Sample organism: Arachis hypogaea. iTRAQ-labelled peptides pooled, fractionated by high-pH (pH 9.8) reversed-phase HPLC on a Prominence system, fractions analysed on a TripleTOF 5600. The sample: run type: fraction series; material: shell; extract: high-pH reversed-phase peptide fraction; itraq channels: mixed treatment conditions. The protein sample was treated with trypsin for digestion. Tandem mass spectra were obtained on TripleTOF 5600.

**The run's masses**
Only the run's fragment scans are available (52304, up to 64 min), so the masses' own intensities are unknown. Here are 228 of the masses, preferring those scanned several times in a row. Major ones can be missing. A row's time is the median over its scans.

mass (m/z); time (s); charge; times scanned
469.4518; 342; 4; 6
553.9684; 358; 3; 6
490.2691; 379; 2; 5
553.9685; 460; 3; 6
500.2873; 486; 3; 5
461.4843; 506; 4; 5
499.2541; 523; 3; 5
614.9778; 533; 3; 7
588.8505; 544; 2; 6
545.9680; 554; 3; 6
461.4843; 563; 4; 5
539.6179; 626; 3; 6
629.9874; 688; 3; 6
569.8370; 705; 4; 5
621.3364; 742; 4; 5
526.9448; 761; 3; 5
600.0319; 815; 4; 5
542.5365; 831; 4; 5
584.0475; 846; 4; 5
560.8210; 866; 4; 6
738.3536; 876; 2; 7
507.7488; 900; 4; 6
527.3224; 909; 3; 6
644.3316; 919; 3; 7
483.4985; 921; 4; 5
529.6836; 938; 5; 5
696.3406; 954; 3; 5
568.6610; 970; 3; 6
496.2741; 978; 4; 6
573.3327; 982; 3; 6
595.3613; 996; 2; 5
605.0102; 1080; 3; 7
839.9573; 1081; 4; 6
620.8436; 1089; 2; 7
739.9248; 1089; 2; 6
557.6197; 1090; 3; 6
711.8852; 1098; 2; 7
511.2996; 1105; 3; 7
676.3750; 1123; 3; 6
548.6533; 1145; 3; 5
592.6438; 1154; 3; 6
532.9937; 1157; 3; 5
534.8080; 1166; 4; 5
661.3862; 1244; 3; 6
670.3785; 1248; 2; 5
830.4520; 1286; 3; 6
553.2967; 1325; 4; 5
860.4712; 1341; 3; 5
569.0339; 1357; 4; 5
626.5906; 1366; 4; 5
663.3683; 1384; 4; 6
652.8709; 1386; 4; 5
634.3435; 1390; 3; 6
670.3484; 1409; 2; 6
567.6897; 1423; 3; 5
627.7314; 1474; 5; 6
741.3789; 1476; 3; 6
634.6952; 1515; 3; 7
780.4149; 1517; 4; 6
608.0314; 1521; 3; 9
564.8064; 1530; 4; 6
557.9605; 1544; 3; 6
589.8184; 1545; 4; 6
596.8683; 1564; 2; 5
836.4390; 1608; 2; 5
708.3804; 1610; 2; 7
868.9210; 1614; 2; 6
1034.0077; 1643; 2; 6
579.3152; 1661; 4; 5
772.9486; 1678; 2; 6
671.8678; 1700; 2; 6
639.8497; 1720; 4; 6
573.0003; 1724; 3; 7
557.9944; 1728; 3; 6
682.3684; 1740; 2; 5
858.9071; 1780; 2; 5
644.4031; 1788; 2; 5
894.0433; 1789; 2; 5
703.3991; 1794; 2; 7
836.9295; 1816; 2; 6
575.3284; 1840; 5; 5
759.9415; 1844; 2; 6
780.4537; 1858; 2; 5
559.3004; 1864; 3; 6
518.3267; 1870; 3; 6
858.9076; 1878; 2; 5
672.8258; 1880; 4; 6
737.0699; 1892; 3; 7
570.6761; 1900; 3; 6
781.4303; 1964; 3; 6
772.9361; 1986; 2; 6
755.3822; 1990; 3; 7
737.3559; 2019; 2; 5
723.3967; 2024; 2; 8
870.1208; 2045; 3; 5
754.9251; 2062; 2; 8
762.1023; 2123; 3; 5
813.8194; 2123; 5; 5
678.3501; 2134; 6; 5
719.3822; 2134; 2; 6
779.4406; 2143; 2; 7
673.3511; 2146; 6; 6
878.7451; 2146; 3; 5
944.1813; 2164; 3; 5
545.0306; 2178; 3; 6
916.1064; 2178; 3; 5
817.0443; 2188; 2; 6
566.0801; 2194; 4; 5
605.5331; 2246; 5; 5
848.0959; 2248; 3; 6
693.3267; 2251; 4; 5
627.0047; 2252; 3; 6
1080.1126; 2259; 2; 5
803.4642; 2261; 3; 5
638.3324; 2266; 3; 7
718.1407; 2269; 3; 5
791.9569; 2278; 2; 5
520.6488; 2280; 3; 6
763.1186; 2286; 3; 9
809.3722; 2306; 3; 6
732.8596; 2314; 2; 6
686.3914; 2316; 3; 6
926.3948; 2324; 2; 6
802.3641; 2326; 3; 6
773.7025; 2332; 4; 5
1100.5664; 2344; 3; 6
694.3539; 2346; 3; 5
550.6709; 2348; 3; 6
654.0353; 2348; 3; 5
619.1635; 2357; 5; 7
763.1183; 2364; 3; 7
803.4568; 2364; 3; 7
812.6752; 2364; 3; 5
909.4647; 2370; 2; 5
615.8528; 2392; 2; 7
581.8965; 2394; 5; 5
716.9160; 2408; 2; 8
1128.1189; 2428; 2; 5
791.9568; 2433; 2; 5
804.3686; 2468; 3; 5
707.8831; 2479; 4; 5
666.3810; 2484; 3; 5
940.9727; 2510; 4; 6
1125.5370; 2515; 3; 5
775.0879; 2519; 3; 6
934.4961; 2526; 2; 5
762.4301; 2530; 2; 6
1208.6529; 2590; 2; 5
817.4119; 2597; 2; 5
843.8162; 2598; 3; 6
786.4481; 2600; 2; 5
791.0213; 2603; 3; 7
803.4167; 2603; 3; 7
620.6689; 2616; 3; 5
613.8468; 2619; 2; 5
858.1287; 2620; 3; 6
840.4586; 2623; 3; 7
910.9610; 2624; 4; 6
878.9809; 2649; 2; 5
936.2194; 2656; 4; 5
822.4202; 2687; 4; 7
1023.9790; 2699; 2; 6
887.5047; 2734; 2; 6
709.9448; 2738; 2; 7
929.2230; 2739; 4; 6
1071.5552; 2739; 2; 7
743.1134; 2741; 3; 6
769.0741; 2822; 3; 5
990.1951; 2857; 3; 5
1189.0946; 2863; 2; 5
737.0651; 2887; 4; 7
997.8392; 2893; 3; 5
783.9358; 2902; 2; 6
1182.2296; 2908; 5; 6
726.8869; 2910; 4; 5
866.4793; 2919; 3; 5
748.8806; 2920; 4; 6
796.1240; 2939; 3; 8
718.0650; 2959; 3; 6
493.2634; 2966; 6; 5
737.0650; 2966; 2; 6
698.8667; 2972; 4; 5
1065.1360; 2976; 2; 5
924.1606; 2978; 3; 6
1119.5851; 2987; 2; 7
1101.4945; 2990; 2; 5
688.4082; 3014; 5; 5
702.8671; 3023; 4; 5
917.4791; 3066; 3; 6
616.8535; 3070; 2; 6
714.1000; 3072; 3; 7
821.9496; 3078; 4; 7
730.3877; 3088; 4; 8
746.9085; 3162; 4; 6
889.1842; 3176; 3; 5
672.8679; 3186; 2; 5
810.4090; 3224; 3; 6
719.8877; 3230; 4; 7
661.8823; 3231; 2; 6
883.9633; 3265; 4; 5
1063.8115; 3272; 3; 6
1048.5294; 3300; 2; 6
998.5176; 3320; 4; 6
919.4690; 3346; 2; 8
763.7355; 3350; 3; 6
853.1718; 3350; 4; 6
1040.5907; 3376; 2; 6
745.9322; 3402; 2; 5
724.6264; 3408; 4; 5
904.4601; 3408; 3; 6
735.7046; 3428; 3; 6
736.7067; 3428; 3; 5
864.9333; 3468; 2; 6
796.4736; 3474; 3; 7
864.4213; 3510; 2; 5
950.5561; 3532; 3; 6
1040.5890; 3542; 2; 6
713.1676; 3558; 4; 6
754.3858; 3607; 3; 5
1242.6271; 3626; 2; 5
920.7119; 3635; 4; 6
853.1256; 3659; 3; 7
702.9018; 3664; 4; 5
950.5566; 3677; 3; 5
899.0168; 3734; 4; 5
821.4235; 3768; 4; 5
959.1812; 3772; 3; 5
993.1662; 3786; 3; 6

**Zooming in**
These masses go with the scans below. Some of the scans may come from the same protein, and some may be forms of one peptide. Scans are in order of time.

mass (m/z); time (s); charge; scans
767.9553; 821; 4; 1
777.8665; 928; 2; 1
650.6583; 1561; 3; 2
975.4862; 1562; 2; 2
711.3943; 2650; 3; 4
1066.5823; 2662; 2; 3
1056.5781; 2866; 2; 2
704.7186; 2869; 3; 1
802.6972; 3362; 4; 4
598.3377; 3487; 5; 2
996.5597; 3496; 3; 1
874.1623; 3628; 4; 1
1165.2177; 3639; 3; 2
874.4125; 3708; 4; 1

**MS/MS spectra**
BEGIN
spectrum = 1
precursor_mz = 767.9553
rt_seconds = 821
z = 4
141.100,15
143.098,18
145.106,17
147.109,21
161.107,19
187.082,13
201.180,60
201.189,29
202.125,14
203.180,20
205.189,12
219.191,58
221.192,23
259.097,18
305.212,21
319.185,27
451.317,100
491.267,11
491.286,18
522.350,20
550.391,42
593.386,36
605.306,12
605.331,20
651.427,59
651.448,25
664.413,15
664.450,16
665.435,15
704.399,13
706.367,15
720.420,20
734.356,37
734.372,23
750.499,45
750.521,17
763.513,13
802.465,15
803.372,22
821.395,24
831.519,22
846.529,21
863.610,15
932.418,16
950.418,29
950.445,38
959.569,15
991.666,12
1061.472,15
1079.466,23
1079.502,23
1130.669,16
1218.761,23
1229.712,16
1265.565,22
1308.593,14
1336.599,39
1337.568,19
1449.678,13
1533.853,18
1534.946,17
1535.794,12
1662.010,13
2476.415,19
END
Fragment matches: 451.317 -> y1, 522.350 -> y2, 593.386 -> y3, 763.513 -> y5, 704.399 -> y11++, 1130.669 -> b4, 1229.712 -> b5, 1662.010 -> b6, 831.519 -> b6++, 720.420 -> b11+++, 802.465 -> b13+++, 2476.415 -> b14, 846.529 -> y6-CH4SO, 305.212 -> cleaved tag
Top hit: [iTRAQ8plex]-K[iTRAQ8plex]YTEVK[iTRAQ8plex]PALTN[Deamidated]M[Oxidation]VAAAK[iTRAQ8plex] [0.75] or [iTRAQ8plex]-K[iTRAQ8plex]YTEVK[iTRAQ8plex]PALTNM[Oxidation]VAAAK[iTRAQ8plex] selected as M+1 [0.15]
The 1 Da shift has two readings: isotope or deamidation.

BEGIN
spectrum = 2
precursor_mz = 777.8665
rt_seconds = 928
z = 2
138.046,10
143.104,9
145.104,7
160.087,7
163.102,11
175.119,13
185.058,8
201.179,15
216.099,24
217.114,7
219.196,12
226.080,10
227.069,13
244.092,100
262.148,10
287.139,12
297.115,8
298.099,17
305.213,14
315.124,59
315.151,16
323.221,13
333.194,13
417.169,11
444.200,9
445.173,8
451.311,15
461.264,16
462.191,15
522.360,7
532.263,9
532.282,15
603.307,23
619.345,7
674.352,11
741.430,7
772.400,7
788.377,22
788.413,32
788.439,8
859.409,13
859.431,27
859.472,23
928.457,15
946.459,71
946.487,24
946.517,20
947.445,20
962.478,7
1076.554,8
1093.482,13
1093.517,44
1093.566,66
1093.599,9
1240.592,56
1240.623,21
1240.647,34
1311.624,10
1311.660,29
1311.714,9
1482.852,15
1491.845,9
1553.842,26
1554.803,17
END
Fragment matches: 175.119 -> y1, 262.148 -> y2, 333.194 -> y3, 532.282 -> y5, 603.307 -> y6, 674.352 -> y7, 788.413 -> y8, 859.431 -> y9, 946.459 -> y10, 1093.517 -> y11, 1240.592 -> y12, 1311.660 -> y13, 244.092 -> b2, 315.124 -> b3, 462.191 -> b4, 928.457 -> y10-H2O, 226.080 -> b2-H2O, 227.069 -> b2-NH3, 297.115 -> b3-H2O, 298.099 -> b3-NH3, 445.173 -> b4-NH3, 216.099 -> a2, 287.139 -> a3
Top hit: NEAFFSANAAAQASR [0.99]

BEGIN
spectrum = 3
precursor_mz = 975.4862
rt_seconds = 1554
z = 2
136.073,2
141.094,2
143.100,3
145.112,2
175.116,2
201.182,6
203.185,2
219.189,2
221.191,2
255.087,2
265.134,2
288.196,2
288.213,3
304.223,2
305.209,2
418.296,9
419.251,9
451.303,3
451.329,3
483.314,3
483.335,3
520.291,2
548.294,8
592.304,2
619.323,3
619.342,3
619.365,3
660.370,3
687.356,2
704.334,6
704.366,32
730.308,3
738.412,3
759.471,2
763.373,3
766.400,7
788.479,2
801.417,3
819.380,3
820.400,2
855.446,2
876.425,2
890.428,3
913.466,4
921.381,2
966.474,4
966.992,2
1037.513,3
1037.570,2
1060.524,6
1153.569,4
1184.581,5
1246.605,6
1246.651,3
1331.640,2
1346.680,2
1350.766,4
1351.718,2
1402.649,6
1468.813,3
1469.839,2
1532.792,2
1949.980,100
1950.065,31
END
Fragment matches: 175.116 -> y1, 704.366 -> y7, 819.380 -> y8, 890.428 -> y9, 1037.513 -> y10, 1184.581 -> y11, 1331.640 -> y12, 1402.649 -> y13, 419.251 -> b1, 548.294 -> b2, 619.342 -> b3, 766.400 -> b4, 913.466 -> b5, 1060.524 -> b6, 1246.605 -> b8, 520.291 -> a2, 966.474 -> precursor-H2O++, 966.992 -> precursor-NH3++, 305.209 -> cleaved tag
Top hit: [iTRAQ8plex]-NEAFFFAN[Deamidated]TAAQASR [0.99]

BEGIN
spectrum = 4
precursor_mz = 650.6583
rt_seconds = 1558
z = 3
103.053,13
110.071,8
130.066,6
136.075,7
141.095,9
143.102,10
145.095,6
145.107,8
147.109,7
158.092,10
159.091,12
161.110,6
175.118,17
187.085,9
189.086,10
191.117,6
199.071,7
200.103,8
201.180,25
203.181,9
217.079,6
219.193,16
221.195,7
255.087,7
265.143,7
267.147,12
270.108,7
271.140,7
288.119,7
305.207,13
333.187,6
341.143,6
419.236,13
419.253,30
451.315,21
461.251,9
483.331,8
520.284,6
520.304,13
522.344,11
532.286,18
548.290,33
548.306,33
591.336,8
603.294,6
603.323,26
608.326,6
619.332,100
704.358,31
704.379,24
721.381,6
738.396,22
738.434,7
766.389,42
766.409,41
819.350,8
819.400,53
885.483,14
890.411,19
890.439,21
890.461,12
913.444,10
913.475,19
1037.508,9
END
The same neutral mass as scan 3, in a different charge state and at about the same time. The peaks in common include scan 3's b2, b3, b4, b5, y1, y7, y9 and y10.
Fragment matches: 175.118 -> y1, 333.187 -> y3, 461.251 -> y4, 532.286 -> y5, 603.323 -> y6, 704.358 -> y7, 819.400 -> y8, 890.439 -> y9, 1037.508 -> y10, 419.253 -> b1, 548.306 -> b2, 619.332 -> b3, 766.409 -> b4, 913.475 -> b5, 158.092 -> y1-NH3, 520.304 -> a2, 591.336 -> a3, 885.483 -> a5, 200.103 -> internal-AQ, 270.108 -> internal-AN[Deamidated]T-H2O, 271.140 -> internal-AAQ, 288.119 -> internal-AN[Deamidated]T
Top hit: [iTRAQ8plex]-NEAFFFAN[Deamidated]TAAQASR [0.99]

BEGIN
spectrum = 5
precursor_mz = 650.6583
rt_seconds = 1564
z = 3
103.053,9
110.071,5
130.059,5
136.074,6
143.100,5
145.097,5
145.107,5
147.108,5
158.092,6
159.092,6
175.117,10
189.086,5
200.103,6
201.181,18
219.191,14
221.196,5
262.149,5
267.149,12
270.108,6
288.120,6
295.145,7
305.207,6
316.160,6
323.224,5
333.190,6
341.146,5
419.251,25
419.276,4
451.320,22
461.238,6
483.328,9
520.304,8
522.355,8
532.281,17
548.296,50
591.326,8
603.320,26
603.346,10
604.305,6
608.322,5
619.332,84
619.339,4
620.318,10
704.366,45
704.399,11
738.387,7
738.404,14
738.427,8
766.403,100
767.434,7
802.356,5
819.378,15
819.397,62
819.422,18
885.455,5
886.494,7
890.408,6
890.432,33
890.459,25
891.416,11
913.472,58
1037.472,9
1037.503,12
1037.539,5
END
Same precursor as scan 4 and at about the same time. Shared peaks include scan 4's y1, y3, y5, y6, y7, y8, y9 and y10.
Fragment matches: 175.117 -> y1, 262.149 -> y2, 333.190 -> y3, 461.238 -> y4, 532.281 -> y5, 603.320 -> y6, 704.366 -> y7, 819.397 -> y8, 890.432 -> y9, 1037.503 -> y10, 419.251 -> b1, 548.296 -> b2, 619.332 -> b3, 766.403 -> b4, 913.472 -> b5, 158.092 -> y1-NH3, 316.160 -> y3-NH3, 802.356 -> y8-NH3, 520.304 -> a2, 738.404 -> a4, 200.103 -> internal-AQ, 267.149 -> internal-FF-CO, 270.108 -> internal-AN[Deamidated]T-H2O, 288.120 -> internal-AN[Deamidated]T, 295.145 -> internal-FF
Top hit: [iTRAQ8plex]-NEAFFFAN[Deamidated]TAAQASR [0.99]

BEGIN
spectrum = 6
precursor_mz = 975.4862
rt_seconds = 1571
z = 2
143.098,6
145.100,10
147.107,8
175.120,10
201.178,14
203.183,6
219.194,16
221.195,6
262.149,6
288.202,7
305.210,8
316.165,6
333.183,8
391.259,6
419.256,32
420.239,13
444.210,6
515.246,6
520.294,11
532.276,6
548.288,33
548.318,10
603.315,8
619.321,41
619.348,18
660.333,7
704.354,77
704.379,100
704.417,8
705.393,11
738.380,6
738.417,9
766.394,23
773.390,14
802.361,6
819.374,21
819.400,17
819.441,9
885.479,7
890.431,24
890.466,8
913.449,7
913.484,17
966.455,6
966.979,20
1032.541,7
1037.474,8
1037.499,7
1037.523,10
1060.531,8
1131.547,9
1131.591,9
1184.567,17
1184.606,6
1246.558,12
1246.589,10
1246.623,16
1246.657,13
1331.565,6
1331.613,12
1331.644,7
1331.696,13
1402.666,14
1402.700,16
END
Same precursor as scan 3 and at about the same time. The peaks in common include that scan's b8, y1, y7, y9, y10, y11, y12 and y13.
Fragment matches: 175.120 -> y1, 262.149 -> y2, 333.183 -> y3, 532.276 -> y5, 603.315 -> y6, 704.379 -> y7, 819.400 -> y8, 890.431 -> y9, 1037.499 -> y10, 1184.567 -> y11, 1331.644 -> y12, 1402.666 -> y13, 419.256 -> b1, 548.288 -> b2, 766.394 -> b4, 913.484 -> b5, 1060.531 -> b6, 1131.591 -> b7, 1246.589 -> b8, 316.165 -> y3-NH3, 802.361 -> y8-NH3, 391.259 -> a1, 520.294 -> a2, 885.479 -> a5, 1032.541 -> a6, 966.979 -> precursor-NH3++, 305.210 -> cleaved tag
Top hit: [iTRAQ8plex]-NEAFFFAN[Deamidated]TAAQASR [0.99]

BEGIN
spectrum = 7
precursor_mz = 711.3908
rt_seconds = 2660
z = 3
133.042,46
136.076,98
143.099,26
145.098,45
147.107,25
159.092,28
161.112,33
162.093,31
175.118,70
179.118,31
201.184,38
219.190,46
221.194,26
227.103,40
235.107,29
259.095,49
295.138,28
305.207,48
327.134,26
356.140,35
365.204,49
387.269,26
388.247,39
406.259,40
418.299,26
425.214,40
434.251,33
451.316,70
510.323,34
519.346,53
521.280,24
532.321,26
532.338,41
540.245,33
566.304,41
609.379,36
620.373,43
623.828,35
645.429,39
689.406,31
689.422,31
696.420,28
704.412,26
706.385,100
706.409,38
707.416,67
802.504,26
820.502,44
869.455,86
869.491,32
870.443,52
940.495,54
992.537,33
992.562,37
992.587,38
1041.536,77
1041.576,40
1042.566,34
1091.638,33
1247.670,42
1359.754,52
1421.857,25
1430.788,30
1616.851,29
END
Fragment matches: 175.118 -> y1, 387.269 -> y3, 706.385 -> y6, 869.455 -> y7, 940.495 -> y8, 1041.536 -> y9, 521.280 -> y9++, 406.259 -> b1, 519.346 -> b2, 707.416 -> b4, 820.502 -> b5, 992.562 -> b7, 1091.638 -> b8, 689.406 -> b4-H2O, 802.504 -> b5-H2O, 136.076 -> immonium Y
Top hit: [iTRAQ8plex]-TLTSLN[Deamidated]GVTAYGFDLVR [0.95]

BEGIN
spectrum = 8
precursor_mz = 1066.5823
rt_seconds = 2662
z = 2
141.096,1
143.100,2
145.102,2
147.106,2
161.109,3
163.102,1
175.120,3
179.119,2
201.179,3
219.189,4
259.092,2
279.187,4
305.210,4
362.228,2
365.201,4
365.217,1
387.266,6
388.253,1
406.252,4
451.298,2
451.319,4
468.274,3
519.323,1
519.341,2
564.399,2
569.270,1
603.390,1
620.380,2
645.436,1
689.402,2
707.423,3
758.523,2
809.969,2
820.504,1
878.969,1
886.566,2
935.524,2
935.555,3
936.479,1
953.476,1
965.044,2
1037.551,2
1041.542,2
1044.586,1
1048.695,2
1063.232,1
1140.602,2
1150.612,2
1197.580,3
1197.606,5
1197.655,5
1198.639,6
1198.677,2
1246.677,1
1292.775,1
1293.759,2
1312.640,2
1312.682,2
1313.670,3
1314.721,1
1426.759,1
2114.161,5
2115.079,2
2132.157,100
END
Same neutral mass as scan 7, at another charge and at about the same time. Shared peaks include scan 7's b1, b2, b4, b5, y1, y3 and y9.
Fragment matches: 175.120 -> y1, 387.266 -> y3, 1041.542 -> y9, 1140.602 -> y10, 1197.606 -> y11, 1312.640 -> y12, 406.252 -> b1, 519.341 -> b2, 620.380 -> b3, 707.423 -> b4, 820.504 -> b5, 935.524 -> b6, 1426.759 -> b11, 689.402 -> b4-H2O, 1246.677 -> b10-NH3, 305.210 -> cleaved tag
Top hit: [iTRAQ8plex]-TLTSLN[Deamidated]GVTAYGFDLVR [0.90]

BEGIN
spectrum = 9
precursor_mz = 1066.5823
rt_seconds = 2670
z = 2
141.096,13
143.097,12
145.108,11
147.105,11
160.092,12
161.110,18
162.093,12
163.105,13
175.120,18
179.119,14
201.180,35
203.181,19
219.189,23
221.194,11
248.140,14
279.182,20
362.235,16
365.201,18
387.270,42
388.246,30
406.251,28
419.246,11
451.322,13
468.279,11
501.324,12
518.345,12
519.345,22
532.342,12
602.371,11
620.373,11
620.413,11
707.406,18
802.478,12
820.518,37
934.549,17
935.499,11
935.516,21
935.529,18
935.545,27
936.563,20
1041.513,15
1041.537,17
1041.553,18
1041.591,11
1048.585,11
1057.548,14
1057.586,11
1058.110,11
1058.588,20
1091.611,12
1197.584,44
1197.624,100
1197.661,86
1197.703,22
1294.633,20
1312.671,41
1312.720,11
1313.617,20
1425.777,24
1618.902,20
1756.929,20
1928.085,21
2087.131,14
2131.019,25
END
The same precursor as scan 8 and at about the same time. The peaks in common include that scan's b2, b5, b6, y1, y3, y9 and y11.
Fragment matches: 175.120 -> y1, 387.270 -> y3, 1041.537 -> y9, 1197.624 -> y11, 1312.671 -> y12, 519.345 -> b2, 820.518 -> b5, 935.529 -> b6, 1091.611 -> b8, 1294.633 -> y12-H2O, 501.324 -> b2-H2O, 602.371 -> b3-H2O, 1057.586 -> precursor-H2O++
Top hit: [iTRAQ8plex]-TLTSLN[Deamidated]GVTAYGFDLVR [0.65]

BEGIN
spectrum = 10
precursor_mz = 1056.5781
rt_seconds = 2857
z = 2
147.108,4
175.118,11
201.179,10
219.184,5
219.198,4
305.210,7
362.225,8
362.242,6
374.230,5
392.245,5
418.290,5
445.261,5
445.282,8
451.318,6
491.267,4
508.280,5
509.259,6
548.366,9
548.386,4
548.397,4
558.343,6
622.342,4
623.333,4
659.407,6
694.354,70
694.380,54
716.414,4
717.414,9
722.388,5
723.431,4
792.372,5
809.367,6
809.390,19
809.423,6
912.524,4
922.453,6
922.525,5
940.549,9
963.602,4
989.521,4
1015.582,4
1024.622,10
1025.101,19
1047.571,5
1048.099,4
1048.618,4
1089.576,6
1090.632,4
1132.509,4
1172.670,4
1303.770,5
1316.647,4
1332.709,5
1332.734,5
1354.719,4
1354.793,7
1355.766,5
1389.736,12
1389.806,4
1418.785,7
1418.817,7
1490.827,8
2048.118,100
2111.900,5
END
Fragment matches: 175.118 -> y1, 508.280 -> y4, 694.380 -> y5, 809.390 -> y6, 1332.734 -> y11, 1389.736 -> y12, 1490.827 -> y13, 622.342 -> b3, 1303.770 -> b10, 1418.785 -> b11, 792.372 -> y6-NH3, 491.267 -> b2-H2O, 1172.670 -> b9-H2O, 1354.793 -> b11-CH4SO, 1047.571 -> precursor-H2O++, 305.210 -> cleaved tag
Top hit: [iTRAQ8plex]-GM[Oxidation]LTGPVTILN[Deamidated]WSFVR [0.60]

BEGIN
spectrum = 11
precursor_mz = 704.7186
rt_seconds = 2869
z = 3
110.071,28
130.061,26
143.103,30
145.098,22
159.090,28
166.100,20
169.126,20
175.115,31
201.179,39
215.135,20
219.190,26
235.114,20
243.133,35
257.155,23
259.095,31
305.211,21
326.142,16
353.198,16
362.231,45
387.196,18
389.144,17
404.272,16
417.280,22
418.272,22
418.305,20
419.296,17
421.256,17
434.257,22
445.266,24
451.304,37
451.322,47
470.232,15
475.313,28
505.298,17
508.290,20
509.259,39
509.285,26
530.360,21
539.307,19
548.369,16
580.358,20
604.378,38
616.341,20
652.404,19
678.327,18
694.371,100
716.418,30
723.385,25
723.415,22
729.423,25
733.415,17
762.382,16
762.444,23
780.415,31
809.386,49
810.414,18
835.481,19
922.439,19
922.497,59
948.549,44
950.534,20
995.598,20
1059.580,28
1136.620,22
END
Fragment matches: 421.256 -> y3, 508.290 -> y4, 694.371 -> y5, 809.386 -> y6, 1136.620 -> y9, 362.231 -> b1, 723.415 -> b4, 780.415 -> b5, 509.285 -> y8-H2O++, 1059.580 -> b8-H2O, 389.144 -> internal-N[Deamidated]WS, 159.090 -> immonium W, 305.211 -> cleaved tag
Top hit: [iTRAQ8plex]-GM[Oxidation]LTGPVTILN[Deamidated]WSFVR [0.99]

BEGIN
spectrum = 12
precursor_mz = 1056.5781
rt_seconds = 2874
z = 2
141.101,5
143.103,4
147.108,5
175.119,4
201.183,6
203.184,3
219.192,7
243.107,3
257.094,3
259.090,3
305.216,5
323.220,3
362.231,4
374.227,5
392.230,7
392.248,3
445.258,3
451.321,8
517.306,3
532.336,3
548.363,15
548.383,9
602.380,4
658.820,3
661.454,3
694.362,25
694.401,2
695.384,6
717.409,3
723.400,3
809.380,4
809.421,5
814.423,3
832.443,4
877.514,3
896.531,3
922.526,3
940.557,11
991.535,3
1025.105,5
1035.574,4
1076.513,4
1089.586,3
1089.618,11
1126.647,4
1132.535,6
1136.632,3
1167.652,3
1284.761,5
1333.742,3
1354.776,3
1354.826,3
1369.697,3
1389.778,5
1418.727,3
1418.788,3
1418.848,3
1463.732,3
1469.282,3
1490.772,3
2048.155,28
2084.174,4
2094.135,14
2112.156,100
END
The same neutral mass as scan 11, in a different charge state and at about the same time. Shared peaks include that scan's b1, b4, y5, y6 and y9.
Fragment matches: 175.119 -> y1, 694.362 -> y5, 809.380 -> y6, 1035.574 -> y8, 1136.632 -> y9, 1389.778 -> y12, 695.384 -> y12++, 1490.772 -> y13, 362.231 -> b1, 723.400 -> b4, 1418.788 -> b11, 2112.156 -> precursor
Top hit: [iTRAQ8plex]-GM[Oxidation]LTGPVTILN[Deamidated]WSFVR [0.98]

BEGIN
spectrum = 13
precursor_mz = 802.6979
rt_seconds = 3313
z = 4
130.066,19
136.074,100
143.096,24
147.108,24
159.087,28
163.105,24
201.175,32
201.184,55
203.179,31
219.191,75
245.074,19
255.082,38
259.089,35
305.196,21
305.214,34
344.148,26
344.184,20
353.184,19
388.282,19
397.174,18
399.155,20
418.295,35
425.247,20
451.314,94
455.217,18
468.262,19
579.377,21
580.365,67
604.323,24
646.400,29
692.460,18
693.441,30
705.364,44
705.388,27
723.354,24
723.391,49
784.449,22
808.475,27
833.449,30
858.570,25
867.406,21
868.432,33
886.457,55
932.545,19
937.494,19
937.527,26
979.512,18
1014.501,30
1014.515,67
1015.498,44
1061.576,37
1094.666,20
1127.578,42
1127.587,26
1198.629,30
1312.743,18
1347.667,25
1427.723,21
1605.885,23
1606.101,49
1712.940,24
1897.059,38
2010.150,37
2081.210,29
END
Fragment matches: 451.314 -> y1, 580.365 -> y2, 693.441 -> y3, 808.475 -> y4, 937.527 -> y5, 1712.940 -> y9, 1897.059 -> y11, 2010.150 -> y12, 2081.210 -> y13, 723.391 -> b4, 886.457 -> b5, 1014.501 -> b6, 1127.587 -> b7, 1198.629 -> b8, 604.323 -> b3-H2O, 705.364 -> b4-H2O, 868.432 -> b5-H2O, 344.148 -> internal-DEV, 136.074 -> immonium Y, 305.214 -> cleaved tag
Top hit: [iTRAQ8plex]-SETTYQIALAIK[iTRAQ8plex]DEVEDLEK[iTRAQ8plex] [0.99]

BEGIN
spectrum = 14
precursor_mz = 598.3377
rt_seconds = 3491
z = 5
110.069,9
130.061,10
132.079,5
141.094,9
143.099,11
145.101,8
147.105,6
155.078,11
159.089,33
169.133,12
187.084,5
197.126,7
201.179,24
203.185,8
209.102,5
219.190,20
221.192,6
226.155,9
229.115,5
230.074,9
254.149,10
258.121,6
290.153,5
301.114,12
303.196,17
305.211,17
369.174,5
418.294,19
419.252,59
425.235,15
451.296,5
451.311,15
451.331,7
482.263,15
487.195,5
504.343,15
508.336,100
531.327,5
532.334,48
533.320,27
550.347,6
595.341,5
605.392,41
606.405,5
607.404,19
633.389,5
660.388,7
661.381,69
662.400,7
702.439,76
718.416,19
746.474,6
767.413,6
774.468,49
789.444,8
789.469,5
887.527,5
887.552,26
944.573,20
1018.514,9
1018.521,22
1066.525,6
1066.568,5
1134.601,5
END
Fragment matches: 451.311 -> y1, 508.336 -> y2, 607.404 -> y3, 419.252 -> b1, 532.334 -> b2, 718.416 -> b3, 789.444 -> b4, 1018.521 -> b6, 1134.601 -> b19++, 662.400 -> y10-NH3++, 504.343 -> a2, 301.114 -> internal-AND, 110.069 -> immonium H, 159.089 -> immonium W, 305.211 -> cleaved tag
Top hit: [iTRAQ8plex]-NIWANDLAGSLSTLHALEGIVGK[iTRAQ8plex] [0.90]

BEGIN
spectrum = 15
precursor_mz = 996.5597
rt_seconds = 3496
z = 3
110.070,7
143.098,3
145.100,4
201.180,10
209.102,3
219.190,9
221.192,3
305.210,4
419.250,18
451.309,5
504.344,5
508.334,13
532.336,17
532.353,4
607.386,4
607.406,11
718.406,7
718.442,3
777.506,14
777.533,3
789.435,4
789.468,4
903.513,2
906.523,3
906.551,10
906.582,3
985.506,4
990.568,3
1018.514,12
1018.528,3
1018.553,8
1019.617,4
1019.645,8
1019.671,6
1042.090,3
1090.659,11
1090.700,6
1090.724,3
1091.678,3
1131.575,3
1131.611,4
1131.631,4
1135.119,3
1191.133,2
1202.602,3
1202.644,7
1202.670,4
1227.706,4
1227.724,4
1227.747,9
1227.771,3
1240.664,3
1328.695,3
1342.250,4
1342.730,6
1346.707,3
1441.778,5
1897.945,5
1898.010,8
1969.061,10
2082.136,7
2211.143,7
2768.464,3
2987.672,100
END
Same neutral mass as scan 14, in a different charge state and at about the same time. The peaks in common include that scan's b1, b2, b3, b6, y1, y2 and y3.
Fragment matches: 451.309 -> y1, 508.334 -> y2, 607.406 -> y3, 777.506 -> y5, 906.551 -> y6, 1019.645 -> y7, 1090.659 -> y8, 1227.747 -> y9, 419.250 -> b1, 532.336 -> b2, 718.406 -> b3, 789.468 -> b4, 903.513 -> b5, 1018.528 -> b6, 1131.611 -> b7, 1202.644 -> b8, 1346.707 -> b10, 1898.010 -> b15, 1969.061 -> b16, 2082.136 -> b17, 2211.143 -> b18, 1191.133 -> b20++, 1240.664 -> b21++, 1328.695 -> b10-H2O, 1441.778 -> b11-H2O, 504.344 -> a2, 990.568 -> precursor-H2O+++, 2987.672 -> precursor, 209.102 -> internal-HA, 110.070 -> immonium H, 305.210 -> cleaved tag
Top hit: [iTRAQ8plex]-NIWANDLAGSLSTLHALEGIVGK[iTRAQ8plex] [0.99]

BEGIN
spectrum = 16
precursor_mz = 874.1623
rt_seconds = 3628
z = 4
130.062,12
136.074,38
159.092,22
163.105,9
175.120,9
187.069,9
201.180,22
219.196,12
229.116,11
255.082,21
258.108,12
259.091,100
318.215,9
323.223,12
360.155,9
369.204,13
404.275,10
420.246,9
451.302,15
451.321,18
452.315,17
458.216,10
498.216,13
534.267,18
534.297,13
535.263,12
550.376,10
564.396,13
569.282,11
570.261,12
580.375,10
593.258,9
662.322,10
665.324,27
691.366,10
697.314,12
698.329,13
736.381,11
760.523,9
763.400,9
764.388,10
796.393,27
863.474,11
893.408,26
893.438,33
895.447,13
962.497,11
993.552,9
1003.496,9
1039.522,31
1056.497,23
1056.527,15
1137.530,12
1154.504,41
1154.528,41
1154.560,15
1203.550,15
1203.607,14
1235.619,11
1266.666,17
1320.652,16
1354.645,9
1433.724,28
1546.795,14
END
Fragment matches: 175.120 -> y1, 697.314 -> y6, 796.393 -> y7, 1154.528 -> y10, 1354.645 -> y12, 665.324 -> b3, 764.388 -> b4, 893.438 -> b5, 1056.497 -> b6, 1203.550 -> b7, 1137.530 -> y21-NH3++, 136.074 -> immonium Y, 159.092 -> immonium W
Top hit: [iTRAQ8plex]-NDMVEYFGEQLSGFAFTVN[Deamidated]GWVQSYGSR [0.90]

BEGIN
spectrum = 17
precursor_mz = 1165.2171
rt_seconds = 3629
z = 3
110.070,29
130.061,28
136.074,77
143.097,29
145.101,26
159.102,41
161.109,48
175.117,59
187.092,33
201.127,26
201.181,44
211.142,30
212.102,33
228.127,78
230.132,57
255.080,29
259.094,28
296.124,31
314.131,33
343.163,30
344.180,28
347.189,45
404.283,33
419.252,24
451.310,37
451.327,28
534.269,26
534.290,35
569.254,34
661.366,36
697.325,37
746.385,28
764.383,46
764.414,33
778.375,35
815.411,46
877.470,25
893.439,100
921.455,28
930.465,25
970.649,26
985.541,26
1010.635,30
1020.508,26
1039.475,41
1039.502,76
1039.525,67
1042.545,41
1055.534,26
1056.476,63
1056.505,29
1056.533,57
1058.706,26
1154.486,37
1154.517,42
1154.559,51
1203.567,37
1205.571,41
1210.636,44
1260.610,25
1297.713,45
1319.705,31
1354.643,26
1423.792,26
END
Same neutral mass as scan 16, at another charge and at about the same time. The peaks in common include that scan's b4, b5, b6, b7, y1, y6, y10 and y12.
Fragment matches: 175.117 -> y1, 697.325 -> y6, 1039.502 -> y9, 1154.517 -> y10, 1354.643 -> y12, 419.252 -> b1, 534.290 -> b2, 764.383 -> b4, 893.439 -> b5, 1056.505 -> b6, 1203.567 -> b7, 1260.610 -> b8, 778.375 -> y7-H2O, 569.254 -> y10-NH3++, 746.385 -> b4-H2O, 1039.475 -> b6-NH3, 136.074 -> immonium Y
Top hit: [iTRAQ8plex]-NDMVEYFGEQLSGFAFTVN[Deamidated]GWVQSYGSR [0.90]

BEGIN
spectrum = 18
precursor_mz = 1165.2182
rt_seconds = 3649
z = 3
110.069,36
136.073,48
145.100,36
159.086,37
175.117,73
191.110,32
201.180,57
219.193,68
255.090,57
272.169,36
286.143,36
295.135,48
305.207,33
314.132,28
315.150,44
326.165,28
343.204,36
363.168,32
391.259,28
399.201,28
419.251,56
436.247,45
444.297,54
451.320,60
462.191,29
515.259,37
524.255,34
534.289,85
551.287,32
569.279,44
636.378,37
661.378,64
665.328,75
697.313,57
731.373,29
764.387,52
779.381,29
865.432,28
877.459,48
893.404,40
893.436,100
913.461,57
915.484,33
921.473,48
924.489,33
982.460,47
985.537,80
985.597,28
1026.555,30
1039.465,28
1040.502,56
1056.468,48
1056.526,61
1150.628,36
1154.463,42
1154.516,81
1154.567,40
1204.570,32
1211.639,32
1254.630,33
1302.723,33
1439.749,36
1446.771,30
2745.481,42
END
Same precursor as scan 17 and at about the same time. The peaks in common include scan 17's b1, b2, b4, b5, y1, y6 and y10.
Fragment matches: 175.117 -> y1, 697.313 -> y6, 982.460 -> y8, 1154.516 -> y10, 419.251 -> b1, 534.289 -> b2, 665.328 -> b3, 764.387 -> b4, 893.436 -> b5, 779.381 -> y7-NH3, 1039.465 -> b6-NH3, 391.259 -> a1, 865.432 -> a5, 136.073 -> immonium Y
Top hit: [iTRAQ8plex]-NDMVEYFGEQLSGFAFTVN[Deamidated]GWVQSYGSR [0.70] or [iTRAQ8plex]-NDMVEYFGEQLSGFAFTVNGWVQSYGSR selected as M+1 [0.10]
The 1 Da shift has two readings: isotope or deamidation.

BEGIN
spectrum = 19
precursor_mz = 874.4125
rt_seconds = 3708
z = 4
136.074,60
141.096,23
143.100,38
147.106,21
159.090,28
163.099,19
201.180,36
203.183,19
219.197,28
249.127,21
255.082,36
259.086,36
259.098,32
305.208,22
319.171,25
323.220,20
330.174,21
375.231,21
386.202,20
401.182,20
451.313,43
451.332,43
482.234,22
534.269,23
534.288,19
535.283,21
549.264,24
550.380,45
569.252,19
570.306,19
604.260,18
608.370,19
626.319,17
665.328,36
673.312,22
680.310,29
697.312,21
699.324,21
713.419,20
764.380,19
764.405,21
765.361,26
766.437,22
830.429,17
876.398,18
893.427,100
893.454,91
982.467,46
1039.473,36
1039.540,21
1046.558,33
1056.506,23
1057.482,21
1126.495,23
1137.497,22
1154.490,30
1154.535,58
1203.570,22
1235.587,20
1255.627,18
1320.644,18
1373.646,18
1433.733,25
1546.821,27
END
Fragment matches: 319.171 -> y3, 482.234 -> y4, 982.467 -> y8, 1154.535 -> y10, 534.288 -> b2, 665.328 -> b3, 764.380 -> b4, 893.427 -> b5, 1056.506 -> b6, 1203.570 -> b7, 680.310 -> y6-NH3, 1137.497 -> y10-NH3, 569.252 -> y10-NH3++, 1235.587 -> y11-H2O, 876.398 -> b5-NH3, 1039.473 -> b6-NH3, 386.202 -> internal-QLSG, 136.074 -> immonium Y, 159.090 -> immonium W
Top hit: [iTRAQ8plex]-NDMVEYFGEQLSGFAFTVN[Deamidated]GWVQSYGSR selected as M+1 [0.90]

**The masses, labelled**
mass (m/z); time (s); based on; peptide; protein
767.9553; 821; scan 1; [iTRAQ8plex]-K[iTRAQ8plex]YTEVK[iTRAQ8plex]PALTN[Deamidated]M[Oxidation]VAAAK[iTRAQ8plex] (uncertain); 5-methyltetrahydropteroyltriglutamate--homocysteine S-methyltransferase (A0A444YR86)
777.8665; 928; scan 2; NEAFFSANAAAQASR; a variant or close relative of 5-methyltetrahydropteroyltriglutamate--homocysteine S-methyltransferase (A0A444YR86)
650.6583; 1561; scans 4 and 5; [iTRAQ8plex]-NEAFFFAN[Deamidated]TAAQASR; 5-methyltetrahydropteroyltriglutamate--homocysteine S-methyltransferase (A0A444YR86)
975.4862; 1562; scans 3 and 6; [iTRAQ8plex]-NEAFFFAN[Deamidated]TAAQASR; 5-methyltetrahydropteroyltriglutamate--homocysteine S-methyltransferase (A0A444YR86)
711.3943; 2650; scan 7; [iTRAQ8plex]-TLTSLN[Deamidated]GVTAYGFDLVR; 5-methyltetrahydropteroyltriglutamate--homocysteine S-methyltransferase (A0A444YR86)
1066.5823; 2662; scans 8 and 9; [iTRAQ8plex]-TLTSLN[Deamidated]GVTAYGFDLVR; 5-methyltetrahydropteroyltriglutamate--homocysteine S-methyltransferase (A0A444YR86)
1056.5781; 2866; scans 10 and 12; [iTRAQ8plex]-GM[Oxidation]LTGPVTILN[Deamidated]WSFVR; 5-methyltetrahydropteroyltriglutamate--homocysteine S-methyltransferase (A0A444YR86)
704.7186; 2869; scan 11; [iTRAQ8plex]-GM[Oxidation]LTGPVTILN[Deamidated]WSFVR; 5-methyltetrahydropteroyltriglutamate--homocysteine S-methyltransferase (A0A444YR86)
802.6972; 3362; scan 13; [iTRAQ8plex]-SETTYQIALAIK[iTRAQ8plex]DEVEDLEK[iTRAQ8plex]; 5-methyltetrahydropteroyltriglutamate--homocysteine S-methyltransferase (A0A444YR86)
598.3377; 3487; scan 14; [iTRAQ8plex]-NIWANDLAGSLSTLHALEGIVGK[iTRAQ8plex]; 5-methyltetrahydropteroyltriglutamate--homocysteine S-methyltransferase (A0A444YR86)
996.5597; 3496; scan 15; [iTRAQ8plex]-NIWANDLAGSLSTLHALEGIVGK[iTRAQ8plex]; 5-methyltetrahydropteroyltriglutamate--homocysteine S-methyltransferase (A0A444YR86)
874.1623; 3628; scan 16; [iTRAQ8plex]-NDMVEYFGEQLSGFAFTVN[Deamidated]GWVQSYGSR; 5-methyltetrahydropteroyltriglutamate--homocysteine S-methyltransferase (A0A444YR86)
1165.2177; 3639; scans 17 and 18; [iTRAQ8plex]-NDMVEYFGEQLSGFAFTVN[Deamidated]GWVQSYGSR; 5-methyltetrahydropteroyltriglutamate--homocysteine S-methyltransferase (A0A444YR86)
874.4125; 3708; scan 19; [iTRAQ8plex]-NDMVEYFGEQLSGFAFTVN[Deamidated]GWVQSYGSR selected as M+1; 5-methyltetrahydropteroyltriglutamate--homocysteine S-methyltransferase (A0A444YR86)

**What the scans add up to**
- Scans 1, 2, 3, 4, 5, 6, 7, 8, 11, 12, 13, 14, 15, 16, 17 and 19: 8 peptides of 5-methyltetrahydropteroyltriglutamate--homocysteine S-methyltransferase (Ahy_B06g084100, A0A444YR86) or of its close relatives. Scans 9, 10 and 18 may belong here too.